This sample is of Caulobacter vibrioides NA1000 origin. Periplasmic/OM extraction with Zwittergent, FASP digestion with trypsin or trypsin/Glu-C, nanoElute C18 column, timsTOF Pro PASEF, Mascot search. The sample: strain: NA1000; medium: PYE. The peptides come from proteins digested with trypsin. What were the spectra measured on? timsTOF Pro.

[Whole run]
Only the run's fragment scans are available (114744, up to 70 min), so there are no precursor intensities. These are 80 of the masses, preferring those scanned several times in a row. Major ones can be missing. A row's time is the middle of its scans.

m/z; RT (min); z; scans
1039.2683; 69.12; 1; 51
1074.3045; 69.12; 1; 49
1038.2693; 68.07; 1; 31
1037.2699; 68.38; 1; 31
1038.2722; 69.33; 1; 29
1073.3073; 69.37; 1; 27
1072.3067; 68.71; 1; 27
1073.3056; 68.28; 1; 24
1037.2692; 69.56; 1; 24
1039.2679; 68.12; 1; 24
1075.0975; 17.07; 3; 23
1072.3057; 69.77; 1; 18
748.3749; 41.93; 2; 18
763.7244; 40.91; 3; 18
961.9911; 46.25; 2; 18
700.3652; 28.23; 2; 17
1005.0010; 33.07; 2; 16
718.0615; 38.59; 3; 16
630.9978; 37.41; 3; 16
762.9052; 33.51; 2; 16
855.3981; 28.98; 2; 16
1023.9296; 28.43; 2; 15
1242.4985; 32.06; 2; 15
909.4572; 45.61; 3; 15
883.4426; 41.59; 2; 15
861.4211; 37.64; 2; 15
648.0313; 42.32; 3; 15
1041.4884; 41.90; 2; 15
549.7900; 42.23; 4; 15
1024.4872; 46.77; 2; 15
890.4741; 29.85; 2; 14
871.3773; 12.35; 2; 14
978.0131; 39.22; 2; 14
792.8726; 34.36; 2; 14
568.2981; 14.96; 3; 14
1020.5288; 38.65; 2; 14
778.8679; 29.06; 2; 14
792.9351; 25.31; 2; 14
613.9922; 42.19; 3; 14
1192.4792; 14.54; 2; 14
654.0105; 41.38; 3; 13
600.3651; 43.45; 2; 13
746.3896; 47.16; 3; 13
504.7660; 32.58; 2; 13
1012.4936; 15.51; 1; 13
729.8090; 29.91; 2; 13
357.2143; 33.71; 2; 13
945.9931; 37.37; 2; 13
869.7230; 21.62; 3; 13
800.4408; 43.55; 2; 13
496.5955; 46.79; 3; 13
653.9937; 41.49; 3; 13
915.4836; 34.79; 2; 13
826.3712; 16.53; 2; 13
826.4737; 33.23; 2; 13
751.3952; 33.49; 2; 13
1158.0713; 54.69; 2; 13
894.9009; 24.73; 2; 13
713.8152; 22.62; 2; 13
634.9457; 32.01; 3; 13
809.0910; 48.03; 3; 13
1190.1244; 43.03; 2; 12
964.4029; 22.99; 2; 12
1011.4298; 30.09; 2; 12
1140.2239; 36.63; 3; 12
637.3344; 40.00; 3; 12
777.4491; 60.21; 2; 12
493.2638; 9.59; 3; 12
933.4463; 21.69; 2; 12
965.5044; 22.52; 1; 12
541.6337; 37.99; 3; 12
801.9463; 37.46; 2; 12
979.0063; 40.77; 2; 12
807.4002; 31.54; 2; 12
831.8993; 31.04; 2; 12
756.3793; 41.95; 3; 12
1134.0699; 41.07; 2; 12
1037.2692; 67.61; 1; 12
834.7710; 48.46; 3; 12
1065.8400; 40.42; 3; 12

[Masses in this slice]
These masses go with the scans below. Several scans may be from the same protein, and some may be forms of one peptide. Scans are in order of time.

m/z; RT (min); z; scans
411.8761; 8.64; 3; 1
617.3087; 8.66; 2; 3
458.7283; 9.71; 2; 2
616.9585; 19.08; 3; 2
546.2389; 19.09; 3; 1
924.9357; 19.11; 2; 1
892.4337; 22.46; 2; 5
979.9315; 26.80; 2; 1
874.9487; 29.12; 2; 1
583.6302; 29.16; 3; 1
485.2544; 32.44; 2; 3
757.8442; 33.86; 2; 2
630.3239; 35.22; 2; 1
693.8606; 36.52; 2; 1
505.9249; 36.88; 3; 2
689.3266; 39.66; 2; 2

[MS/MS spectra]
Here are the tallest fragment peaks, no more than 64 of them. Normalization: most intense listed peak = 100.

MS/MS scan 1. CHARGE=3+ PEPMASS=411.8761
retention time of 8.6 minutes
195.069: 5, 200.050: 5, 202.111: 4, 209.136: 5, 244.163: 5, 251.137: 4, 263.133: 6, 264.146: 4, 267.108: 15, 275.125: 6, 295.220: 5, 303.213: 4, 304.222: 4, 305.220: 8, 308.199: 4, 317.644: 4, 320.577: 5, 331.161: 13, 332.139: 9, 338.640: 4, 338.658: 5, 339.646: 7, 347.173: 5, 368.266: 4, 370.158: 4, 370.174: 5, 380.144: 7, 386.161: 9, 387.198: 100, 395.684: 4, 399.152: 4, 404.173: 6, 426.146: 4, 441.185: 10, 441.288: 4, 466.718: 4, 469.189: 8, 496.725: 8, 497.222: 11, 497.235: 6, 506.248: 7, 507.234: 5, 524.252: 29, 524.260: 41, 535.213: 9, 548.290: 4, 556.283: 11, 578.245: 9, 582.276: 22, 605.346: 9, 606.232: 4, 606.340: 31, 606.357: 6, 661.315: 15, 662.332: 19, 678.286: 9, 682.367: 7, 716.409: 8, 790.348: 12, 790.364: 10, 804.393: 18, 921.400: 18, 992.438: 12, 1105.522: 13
Peptide candidates: {"KLAMEHHPDR": "99%"}
Source protein: Chaperone protein DnaJ (dnaJ, P22305)
Peak assignments: 267.11 (int EH), 275.13 (int HH), 331.16 (y5²⁺), 347.17 (b6-NH3²⁺), 370.17 (y3-NH3), 387.20 (y3), 395.68 (y6²⁺), 469.19 (int AMEH), 496.73 (y8²⁺), 506.25 (y4-H2O), 507.23 (y4-NH3), 524.26 (y4), 535.21 (int MEHH), 556.28 (b5-NH3), 661.32 (y5), 790.36 (y6), 921.40 (y7), 992.44 (y8), 1105.52 (y9)

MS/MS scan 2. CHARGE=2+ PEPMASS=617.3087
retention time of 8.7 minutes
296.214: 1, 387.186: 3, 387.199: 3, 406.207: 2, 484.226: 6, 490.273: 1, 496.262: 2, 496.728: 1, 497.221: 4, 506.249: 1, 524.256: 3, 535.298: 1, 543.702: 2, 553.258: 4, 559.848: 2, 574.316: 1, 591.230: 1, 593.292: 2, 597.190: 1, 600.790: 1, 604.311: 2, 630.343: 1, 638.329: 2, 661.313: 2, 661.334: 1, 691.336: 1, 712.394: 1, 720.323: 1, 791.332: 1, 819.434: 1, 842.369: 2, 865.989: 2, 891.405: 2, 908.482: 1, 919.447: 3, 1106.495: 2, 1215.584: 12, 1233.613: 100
Same neutral mass as scan 1, at another charge and at about the same time. Recurring here: that scan's y3, y4, y5 and y8²⁺.
Peptide candidates: {"KLAMEHHPDR": "90%"}
Source protein: Chaperone protein DnaJ (dnaJ, P22305)
Peak assignments: 387.20 (y3), 496.73 (y8²⁺), 506.25 (y4-H2O), 524.26 (y4), 553.26 (y9²⁺), 661.31 (y5), 1233.61 (prec)

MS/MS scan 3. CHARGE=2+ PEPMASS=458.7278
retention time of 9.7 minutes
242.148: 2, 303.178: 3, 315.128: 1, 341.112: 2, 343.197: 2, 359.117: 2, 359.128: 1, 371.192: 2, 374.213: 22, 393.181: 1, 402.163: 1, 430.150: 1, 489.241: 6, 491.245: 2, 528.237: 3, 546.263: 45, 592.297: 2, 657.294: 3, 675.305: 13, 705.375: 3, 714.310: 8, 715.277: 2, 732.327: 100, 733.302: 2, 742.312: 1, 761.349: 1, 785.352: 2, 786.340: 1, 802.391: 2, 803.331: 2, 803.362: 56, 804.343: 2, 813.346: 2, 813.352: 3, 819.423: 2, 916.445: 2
Peptide candidates: {"LAGEGDAGAR": "99%"}
Source protein: Chaperone protein DnaJ (dnaJ, P22305)
Peak assignments: 242.15 (b3), 303.18 (y3), 315.13 (int AGEG), 343.20 (a4), 359.12 (int GEGD), 371.19 (b4), 374.21 (y4), 393.18 (y9-H2O²⁺), 489.24 (y5), 546.26 (y6), 657.29 (y7-H2O), 675.31 (y7), 714.31 (y8-H2O), 732.33 (y8), 785.35 (y9-H2O), 786.34 (y9-NH3), 803.36 (y9), 916.45 (prec)

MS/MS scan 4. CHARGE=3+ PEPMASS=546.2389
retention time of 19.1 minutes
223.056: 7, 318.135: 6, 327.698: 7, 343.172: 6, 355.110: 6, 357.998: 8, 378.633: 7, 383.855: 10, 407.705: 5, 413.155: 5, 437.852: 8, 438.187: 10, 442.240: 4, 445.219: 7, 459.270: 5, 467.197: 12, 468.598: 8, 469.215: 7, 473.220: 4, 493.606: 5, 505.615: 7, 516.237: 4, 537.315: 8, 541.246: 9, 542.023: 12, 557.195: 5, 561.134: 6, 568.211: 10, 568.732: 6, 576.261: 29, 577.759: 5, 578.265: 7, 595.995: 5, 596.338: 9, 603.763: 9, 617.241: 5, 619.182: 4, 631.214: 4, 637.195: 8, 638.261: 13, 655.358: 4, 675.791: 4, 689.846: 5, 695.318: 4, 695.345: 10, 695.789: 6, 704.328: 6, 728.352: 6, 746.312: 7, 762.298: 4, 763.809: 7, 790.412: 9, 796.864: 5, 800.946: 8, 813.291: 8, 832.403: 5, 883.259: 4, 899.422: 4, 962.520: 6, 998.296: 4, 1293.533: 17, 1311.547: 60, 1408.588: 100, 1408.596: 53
Peptide candidates: {"LDPC[+57.0215]SNC[+57.0215]HGHGQVR": "80%", "another sequence or form": "20%"}
Source protein: Chaperone protein DnaJ (dnaJ, P22305), if the peptide is right
Peak assignments: 437.85 (y11³⁺), 438.19 (y11³⁺ iso1), 442.24 (y4-NH3), 459.27 (y4), 576.26 (y10²⁺), 790.41 (y7), 1293.53 (y11-H2O), 1311.55 (y11), 1408.60 (y12)

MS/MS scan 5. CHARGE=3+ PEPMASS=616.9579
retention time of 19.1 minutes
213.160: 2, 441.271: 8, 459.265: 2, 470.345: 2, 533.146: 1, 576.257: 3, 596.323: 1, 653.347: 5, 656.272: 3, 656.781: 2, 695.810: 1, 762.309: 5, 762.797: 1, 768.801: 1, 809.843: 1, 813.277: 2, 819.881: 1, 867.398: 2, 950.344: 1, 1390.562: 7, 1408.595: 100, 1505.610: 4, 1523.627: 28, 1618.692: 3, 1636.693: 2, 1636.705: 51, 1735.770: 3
Peptide candidates: {"LVLDPC[+57.0215]SNC[+57.0215]HGHGQVR": "99%"}
Source protein: Chaperone protein DnaJ (dnaJ, P22305)
Peak assignments: 213.16 (b2), 441.27 (b4), 459.27 (y4), 576.26 (y10²⁺), 596.32 (y5), 653.35 (y6), 656.27 (y11²⁺), 695.81 (b12²⁺), 762.31 (y13²⁺), 809.84 (y14-H2O²⁺), 1390.56 (y12-H2O), 1408.60 (y12), 1505.61 (y13-H2O), 1523.63 (y13), 1618.69 (y14-H2O), 1636.71 (y14), 1735.77 (y15)

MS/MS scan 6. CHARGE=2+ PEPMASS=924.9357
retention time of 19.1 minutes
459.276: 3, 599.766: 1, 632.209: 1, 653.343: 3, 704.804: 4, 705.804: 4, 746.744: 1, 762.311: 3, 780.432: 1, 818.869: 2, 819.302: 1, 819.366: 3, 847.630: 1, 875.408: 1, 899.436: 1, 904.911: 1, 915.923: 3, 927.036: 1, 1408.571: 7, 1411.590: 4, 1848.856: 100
Same neutral mass as scan 5, at another charge and at about the same time. Shared peaks include scan 5's y4, y6, y12 and y13²⁺.
Peptide candidates: {"LVLDPC[+57.0215]SNC[+57.0215]HGHGQVR": "90%"}
Source protein: Chaperone protein DnaJ (dnaJ, P22305)
Peak assignments: 459.28 (y4), 653.34 (y6), 704.80 (y12²⁺), 762.31 (y13²⁺), 818.87 (y14²⁺), 819.37 (y14²⁺ iso1), 899.44 (b8), 915.92 (prec-H2O²⁺), 1408.57 (y12), 1848.86 (prec)

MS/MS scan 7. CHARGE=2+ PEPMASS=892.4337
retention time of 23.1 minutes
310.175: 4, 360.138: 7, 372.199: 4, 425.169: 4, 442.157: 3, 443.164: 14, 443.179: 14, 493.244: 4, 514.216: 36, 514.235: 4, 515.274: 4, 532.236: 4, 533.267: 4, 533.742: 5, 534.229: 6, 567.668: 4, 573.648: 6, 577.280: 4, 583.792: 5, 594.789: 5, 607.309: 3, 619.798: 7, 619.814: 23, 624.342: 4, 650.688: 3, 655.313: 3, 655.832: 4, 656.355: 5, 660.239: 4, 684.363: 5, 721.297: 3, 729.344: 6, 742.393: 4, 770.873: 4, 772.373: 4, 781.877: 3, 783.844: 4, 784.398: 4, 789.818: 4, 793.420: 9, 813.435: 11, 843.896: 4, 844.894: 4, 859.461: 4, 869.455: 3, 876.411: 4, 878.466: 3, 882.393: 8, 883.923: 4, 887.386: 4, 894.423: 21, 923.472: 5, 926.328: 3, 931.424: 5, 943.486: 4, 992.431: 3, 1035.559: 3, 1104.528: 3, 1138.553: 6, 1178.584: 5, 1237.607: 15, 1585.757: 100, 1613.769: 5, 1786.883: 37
Peptide candidates: {"RPM[+15.9949]MTRLPC[+57.0215]MTAFR": "35%", "RPMM[+15.9949]TRLPC[+57.0215]MTAFR": "25%", "another sequence or form": "40%"}
The fragments leave the site open.
Source protein: Terminase-like family protein (CCNA_02880, A0A0H3CBP6), if the peptide is right
Peak assignments, assuming the first: 514.24 (b4-H2O), 532.24 (b4), 607.31 (y5-H2O), 772.37 (b6-NH3), 882.39 (y7), 883.92 (prec-NH3²⁺)

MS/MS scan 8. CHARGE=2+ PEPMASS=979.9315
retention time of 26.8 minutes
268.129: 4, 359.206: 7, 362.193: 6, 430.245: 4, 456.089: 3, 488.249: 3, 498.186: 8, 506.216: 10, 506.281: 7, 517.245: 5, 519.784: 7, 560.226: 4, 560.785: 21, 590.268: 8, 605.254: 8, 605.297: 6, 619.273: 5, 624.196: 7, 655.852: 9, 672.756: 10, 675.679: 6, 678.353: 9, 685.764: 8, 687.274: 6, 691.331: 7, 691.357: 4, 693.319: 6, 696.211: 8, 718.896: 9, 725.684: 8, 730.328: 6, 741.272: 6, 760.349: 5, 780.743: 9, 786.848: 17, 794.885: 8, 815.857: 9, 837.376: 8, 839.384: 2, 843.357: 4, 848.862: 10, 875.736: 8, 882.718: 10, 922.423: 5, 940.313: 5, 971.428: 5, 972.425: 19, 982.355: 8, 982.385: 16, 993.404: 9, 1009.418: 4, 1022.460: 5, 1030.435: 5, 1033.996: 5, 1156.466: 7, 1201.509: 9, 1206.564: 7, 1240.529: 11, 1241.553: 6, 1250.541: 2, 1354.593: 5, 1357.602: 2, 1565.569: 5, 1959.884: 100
Peptide candidates: {"EGVTFANGYSGNATC[+57.0215]APSR": "90%"}
Source protein: Arylsulfatase family protein (CCNA_01230, A0A0H3C7G1)
Peak assignments: 268.13 (b3-H2O), 359.21 (y3), 430.25 (y4), 590.27 (y5), 605.30 (b6), 691.33 (y6), 786.85 (y15²⁺), 837.38 (y16²⁺), 971.43 (prec-NH3²⁺), 1009.42 (b10-NH3), 1240.53 (y12), 1250.54 (b13-H2O), 1354.59 (y13)

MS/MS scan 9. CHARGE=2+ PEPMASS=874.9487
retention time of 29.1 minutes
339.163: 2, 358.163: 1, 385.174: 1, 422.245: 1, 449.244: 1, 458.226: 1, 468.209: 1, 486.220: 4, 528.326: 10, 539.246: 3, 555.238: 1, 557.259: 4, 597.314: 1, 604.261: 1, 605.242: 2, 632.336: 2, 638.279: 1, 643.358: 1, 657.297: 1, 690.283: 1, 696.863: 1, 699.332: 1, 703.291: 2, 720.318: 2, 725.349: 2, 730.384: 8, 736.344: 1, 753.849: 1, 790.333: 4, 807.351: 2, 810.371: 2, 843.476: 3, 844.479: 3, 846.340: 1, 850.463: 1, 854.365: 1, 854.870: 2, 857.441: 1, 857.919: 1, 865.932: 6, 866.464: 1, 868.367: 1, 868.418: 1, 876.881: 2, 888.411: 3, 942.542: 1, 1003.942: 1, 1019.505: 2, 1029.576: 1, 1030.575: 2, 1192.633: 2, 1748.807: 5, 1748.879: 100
Peptide candidates: {"EINEAYSVLSDPQKR": "99%"}
Source protein: Chaperone protein DnaJ (dnaJ, P22305)
Peak assignments: 339.16 (b3-H2O), 422.25 (y7²⁺), 458.23 (a4), 468.21 (b4-H2O), 486.22 (b4), 528.33 (y4), 539.25 (b5-H2O), 557.26 (b5), 632.34 (y11²⁺), 643.36 (y5), 696.86 (y12²⁺), 703.29 (b6-NH3), 720.32 (b6), 730.38 (y6), 790.33 (b7-NH3), 807.35 (b7), 843.48 (y7), 865.93 (prec-H2O²⁺), 888.41 (b8-H2O), 942.54 (y8), 1019.51 (b9), 1029.58 (y9), 1192.63 (y10), 1748.88 (prec)

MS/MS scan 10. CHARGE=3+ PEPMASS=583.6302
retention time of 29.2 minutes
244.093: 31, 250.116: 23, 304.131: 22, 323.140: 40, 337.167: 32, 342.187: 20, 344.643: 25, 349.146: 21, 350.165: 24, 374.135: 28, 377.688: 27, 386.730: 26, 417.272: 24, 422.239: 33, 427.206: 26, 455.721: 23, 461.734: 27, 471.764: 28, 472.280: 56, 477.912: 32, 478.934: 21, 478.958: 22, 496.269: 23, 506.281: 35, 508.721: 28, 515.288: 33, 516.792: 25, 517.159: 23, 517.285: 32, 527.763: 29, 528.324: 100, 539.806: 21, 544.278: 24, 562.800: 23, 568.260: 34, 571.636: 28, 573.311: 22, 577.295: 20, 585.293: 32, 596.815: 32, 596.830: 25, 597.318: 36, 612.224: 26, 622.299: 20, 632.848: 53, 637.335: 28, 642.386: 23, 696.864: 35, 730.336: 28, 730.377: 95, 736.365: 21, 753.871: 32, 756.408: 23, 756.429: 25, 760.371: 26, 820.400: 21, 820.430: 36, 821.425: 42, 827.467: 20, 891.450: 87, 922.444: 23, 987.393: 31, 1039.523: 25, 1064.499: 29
Same neutral mass as scan 9, in a different charge state and at about the same time. Recurring here: that scan's y4, y6, y7²⁺ and y12²⁺.
Peptide candidates: {"EINEAYSVLSDPQKR": "99%"}
Source protein: Chaperone protein DnaJ (dnaJ, P22305)
Peak assignments: 422.24 (y7²⁺), 471.76 (y8²⁺), 506.28 (y9-H2O²⁺), 515.29 (y9²⁺), 528.32 (y4), 596.82 (y10²⁺), 597.32 (y10²⁺ iso1), 696.86 (y12²⁺), 730.38 (y6), 753.87 (y13²⁺)

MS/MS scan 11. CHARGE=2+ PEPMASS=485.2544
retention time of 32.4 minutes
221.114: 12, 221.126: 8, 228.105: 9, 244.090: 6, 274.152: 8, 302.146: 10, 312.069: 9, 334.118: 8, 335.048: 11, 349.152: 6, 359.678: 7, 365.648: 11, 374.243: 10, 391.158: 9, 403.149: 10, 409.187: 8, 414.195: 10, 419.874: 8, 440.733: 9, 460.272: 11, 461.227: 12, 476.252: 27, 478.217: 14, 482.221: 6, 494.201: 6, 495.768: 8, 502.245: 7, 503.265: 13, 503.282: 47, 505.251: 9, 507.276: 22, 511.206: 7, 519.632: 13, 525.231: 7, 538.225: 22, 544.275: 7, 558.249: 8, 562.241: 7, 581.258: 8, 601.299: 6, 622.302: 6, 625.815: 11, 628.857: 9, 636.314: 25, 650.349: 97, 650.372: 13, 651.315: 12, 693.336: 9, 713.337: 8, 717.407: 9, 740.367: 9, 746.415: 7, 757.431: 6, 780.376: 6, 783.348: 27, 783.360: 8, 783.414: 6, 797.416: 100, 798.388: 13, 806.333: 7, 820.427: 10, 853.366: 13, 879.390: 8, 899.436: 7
Peptide candidates: {"ATFFEGGIK": "98%"}
Source protein: Arylsulfatase family protein (CCNA_01230, A0A0H3C7G1)
Peak assignments: 302.15 (b3-H2O), 374.24 (y4), 391.16 (int FEGG), 440.73 (y8-H2O²⁺), 476.25 (prec-H2O²⁺), 503.28 (y5), 525.23 (int TFFE), 650.35 (y6), 797.42 (y7)

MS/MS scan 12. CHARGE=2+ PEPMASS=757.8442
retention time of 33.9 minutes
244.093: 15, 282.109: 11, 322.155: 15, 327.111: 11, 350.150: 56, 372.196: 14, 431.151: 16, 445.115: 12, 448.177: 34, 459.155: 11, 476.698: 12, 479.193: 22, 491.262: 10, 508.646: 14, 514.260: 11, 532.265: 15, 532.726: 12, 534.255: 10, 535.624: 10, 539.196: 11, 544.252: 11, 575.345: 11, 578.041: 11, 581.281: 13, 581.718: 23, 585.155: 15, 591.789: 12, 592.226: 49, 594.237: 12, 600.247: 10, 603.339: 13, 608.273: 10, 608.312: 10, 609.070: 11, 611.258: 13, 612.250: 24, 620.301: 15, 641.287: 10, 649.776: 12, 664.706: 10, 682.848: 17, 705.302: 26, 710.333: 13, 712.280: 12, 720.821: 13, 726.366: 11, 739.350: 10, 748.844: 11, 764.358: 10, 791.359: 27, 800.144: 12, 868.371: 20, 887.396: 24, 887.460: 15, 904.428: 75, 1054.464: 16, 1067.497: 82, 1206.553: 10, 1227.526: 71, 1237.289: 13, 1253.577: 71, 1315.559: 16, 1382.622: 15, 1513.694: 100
Peptide candidates: {"AKPSDEYIYWEN": "99%"}
Source protein: Arylsulfatase family protein (CCNA_01230, A0A0H3C7G1)
Peak assignments: 244.09 (y2-H2O), 431.15 (y3-NH3), 448.18 (y3), 479.19 (int YWE), 534.26 (b9²⁺), 592.23 (int PSDEY), 611.26 (y4), 705.30 (int PSDEYI), 748.84 (prec-H2O²⁺), 791.36 (b7), 887.40 (y6), 904.43 (b8), 1067.50 (b9), 1253.58 (b10), 1315.56 (y10), 1382.62 (b11)

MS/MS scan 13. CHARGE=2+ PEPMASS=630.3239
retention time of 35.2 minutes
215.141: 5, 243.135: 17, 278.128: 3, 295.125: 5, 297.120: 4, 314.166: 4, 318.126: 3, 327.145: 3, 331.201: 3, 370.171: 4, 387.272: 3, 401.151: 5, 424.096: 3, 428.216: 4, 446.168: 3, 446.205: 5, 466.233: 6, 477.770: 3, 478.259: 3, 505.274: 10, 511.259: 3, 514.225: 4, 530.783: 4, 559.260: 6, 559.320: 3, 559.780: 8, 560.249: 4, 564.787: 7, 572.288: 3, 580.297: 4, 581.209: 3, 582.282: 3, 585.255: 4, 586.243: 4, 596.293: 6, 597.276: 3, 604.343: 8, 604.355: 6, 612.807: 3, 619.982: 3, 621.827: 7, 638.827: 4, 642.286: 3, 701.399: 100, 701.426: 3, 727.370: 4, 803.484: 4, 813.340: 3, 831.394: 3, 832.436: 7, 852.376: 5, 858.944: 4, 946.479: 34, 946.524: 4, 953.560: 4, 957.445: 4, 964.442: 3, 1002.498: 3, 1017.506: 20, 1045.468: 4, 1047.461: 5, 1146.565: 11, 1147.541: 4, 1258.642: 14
Peptide candidates: {"IEANMPVTWAK": "99%"}
Source protein: Arylsulfatase family protein (CCNA_01230, A0A0H3C7G1)
Peak assignments: 215.14 (a2), 243.14 (b2), 314.17 (b3), 428.22 (b4), 446.17 (int EANM), 505.27 (y4), 559.26 (b5), 564.79 (y10-H2O²⁺), 604.34 (y5), 701.40 (y6), 832.44 (y7), 946.48 (y8), 1017.51 (y9), 1146.57 (y10)

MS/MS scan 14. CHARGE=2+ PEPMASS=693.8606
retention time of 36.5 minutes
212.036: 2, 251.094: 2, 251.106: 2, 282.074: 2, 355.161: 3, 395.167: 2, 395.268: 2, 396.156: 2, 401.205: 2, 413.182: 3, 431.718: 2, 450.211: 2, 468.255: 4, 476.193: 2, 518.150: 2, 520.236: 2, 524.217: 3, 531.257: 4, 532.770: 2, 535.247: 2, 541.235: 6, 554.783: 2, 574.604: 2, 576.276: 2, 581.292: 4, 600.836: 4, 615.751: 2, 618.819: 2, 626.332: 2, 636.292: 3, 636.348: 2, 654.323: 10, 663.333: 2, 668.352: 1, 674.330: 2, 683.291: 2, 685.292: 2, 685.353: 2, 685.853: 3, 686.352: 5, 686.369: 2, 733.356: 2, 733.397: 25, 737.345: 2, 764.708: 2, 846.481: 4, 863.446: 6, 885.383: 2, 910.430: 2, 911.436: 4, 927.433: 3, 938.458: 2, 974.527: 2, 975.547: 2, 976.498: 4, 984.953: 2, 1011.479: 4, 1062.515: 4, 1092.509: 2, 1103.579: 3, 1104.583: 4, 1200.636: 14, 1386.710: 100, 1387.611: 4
Peptide candidates: {"WPEQLPAGAVYR": "99%"}
Source protein: Arylsulfatase family protein (CCNA_01230, A0A0H3C7G1)
Peak assignments: 355.16 (int PEQ), 395.17 (b3-H2O), 413.18 (b3), 524.22 (b4-NH3), 541.24 (b4), 626.33 (a5), 636.35 (y6), 654.32 (b5), 685.35 (prec-NH3²⁺), 685.85 (prec-NH3²⁺ iso1), 733.36 (b6-H2O), 733.40 (y7), 846.48 (y8), 974.53 (y9), 1103.58 (y10), 1104.58 (y10 iso1), 1200.64 (y11), 1386.71 (prec)

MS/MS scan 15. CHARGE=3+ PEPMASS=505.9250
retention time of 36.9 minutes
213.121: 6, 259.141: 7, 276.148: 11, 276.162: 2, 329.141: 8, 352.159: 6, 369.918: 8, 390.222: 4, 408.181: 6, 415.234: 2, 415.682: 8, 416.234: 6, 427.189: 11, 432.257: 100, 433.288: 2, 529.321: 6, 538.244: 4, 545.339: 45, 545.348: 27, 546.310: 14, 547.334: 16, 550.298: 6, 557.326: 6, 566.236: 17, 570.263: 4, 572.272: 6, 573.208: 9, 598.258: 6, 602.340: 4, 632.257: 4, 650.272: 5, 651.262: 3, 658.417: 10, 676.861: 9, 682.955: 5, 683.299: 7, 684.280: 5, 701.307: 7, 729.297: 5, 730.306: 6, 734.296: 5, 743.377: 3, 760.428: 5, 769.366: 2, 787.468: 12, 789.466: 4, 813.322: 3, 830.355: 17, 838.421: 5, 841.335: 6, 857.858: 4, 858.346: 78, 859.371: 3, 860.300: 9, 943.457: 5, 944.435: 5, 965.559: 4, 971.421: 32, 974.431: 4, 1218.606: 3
Peptide candidates: {"MRDYYEILGVTR": "99%"}
Source protein: Chaperone protein DnaJ (dnaJ, P22305)
Peak assignments: 259.14 (y2-NH3), 276.16 (y2), 415.23 (y4-NH3), 432.26 (y4), 538.24 (a4), 545.34 (y5), 566.24 (b4), 598.26 (int RDYY), 658.42 (y6), 701.31 (a5), 729.30 (b5), 787.47 (y7), 858.35 (b6), 971.42 (b7)

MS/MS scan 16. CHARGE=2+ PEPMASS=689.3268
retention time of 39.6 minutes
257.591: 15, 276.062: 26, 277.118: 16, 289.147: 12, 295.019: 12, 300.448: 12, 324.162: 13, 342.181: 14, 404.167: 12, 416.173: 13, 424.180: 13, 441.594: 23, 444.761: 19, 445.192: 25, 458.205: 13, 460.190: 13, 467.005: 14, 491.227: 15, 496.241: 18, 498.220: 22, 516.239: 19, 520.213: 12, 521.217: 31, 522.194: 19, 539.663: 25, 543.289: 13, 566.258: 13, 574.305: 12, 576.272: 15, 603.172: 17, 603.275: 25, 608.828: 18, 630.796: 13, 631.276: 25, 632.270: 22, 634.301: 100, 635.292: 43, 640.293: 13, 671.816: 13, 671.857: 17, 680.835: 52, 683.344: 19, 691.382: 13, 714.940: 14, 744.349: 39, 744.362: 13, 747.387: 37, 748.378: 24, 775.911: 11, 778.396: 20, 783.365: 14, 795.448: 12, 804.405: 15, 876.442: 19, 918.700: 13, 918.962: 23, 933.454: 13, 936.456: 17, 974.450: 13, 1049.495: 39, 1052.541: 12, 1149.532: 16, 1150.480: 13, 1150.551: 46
Peptide candidates: {"VETDWILC[+57.0215]DAR": "99%"}
Source protein: Acyl-CoA thioesterase II (CCNA_01877, A0A0H3C8E4)
Peak assignments: 445.19 (b4), 460.19 (int LC[+57.0215]DA), 516.24 (y8-NH3²⁺), 521.22 (y4), 630.80 (y10-H2O²⁺), 631.28 (b5), 634.30 (y5), 744.36 (b6), 747.39 (y6), 933.45 (y7), 1149.53 (y9)

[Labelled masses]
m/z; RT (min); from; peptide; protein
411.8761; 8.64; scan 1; KLAMEHHPDR; dnaJ
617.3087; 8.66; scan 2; KLAMEHHPDR; dnaJ
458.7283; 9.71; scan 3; LAGEGDAGAR; dnaJ
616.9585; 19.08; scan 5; LVLDPC[+57.0215]SNC[+57.0215]HGHGQVR; dnaJ
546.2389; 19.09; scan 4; LDPC[+57.0215]SNC[+57.0215]HGHGQVR (uncertain); dnaJ, if the peptide is right
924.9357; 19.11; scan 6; LVLDPC[+57.0215]SNC[+57.0215]HGHGQVR; dnaJ
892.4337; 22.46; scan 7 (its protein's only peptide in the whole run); RPM[+15.9949]MTRLPC[+57.0215]MTAFR (only a guess); Terminase-like family protein (A0A0H3CBP6), if the peptide is right (rests on one peptide)
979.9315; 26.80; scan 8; EGVTFANGYSGNATC[+57.0215]APSR; Arylsulfatase family protein (A0A0H3C7G1)
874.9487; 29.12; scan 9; EINEAYSVLSDPQKR; dnaJ
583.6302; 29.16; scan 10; EINEAYSVLSDPQKR; dnaJ
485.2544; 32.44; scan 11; ATFFEGGIK; Arylsulfatase family protein (A0A0H3C7G1)
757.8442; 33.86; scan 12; AKPSDEYIYWEN; Arylsulfatase family protein (A0A0H3C7G1)
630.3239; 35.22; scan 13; IEANMPVTWAK; Arylsulfatase family protein (A0A0H3C7G1)
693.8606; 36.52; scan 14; WPEQLPAGAVYR; Arylsulfatase family protein (A0A0H3C7G1)
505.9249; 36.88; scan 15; MRDYYEILGVTR; dnaJ
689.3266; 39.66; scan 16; VETDWILC[+57.0215]DAR; Acyl-CoA thioesterase II (A0A0H3C8E4)

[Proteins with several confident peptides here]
- Scans 1, 2, 3, 5, 6, 9, 10 and 15: 5 peptides of Chaperone protein DnaJ (dnaJ, P22305). These scans cover residues 1-12, 25-34, 47-61, 196-211 and 232-241 of its 385 residues. Scan 4 may belong here too.
- Scans 8, 11, 12, 13 and 14: 5 peptides of Arylsulfatase family protein (CCNA_01230, A0A0H3C7G1). These scans cover residues 40-50, 101-119, 381-389, 396-407 and 540-551 of its 551 residues.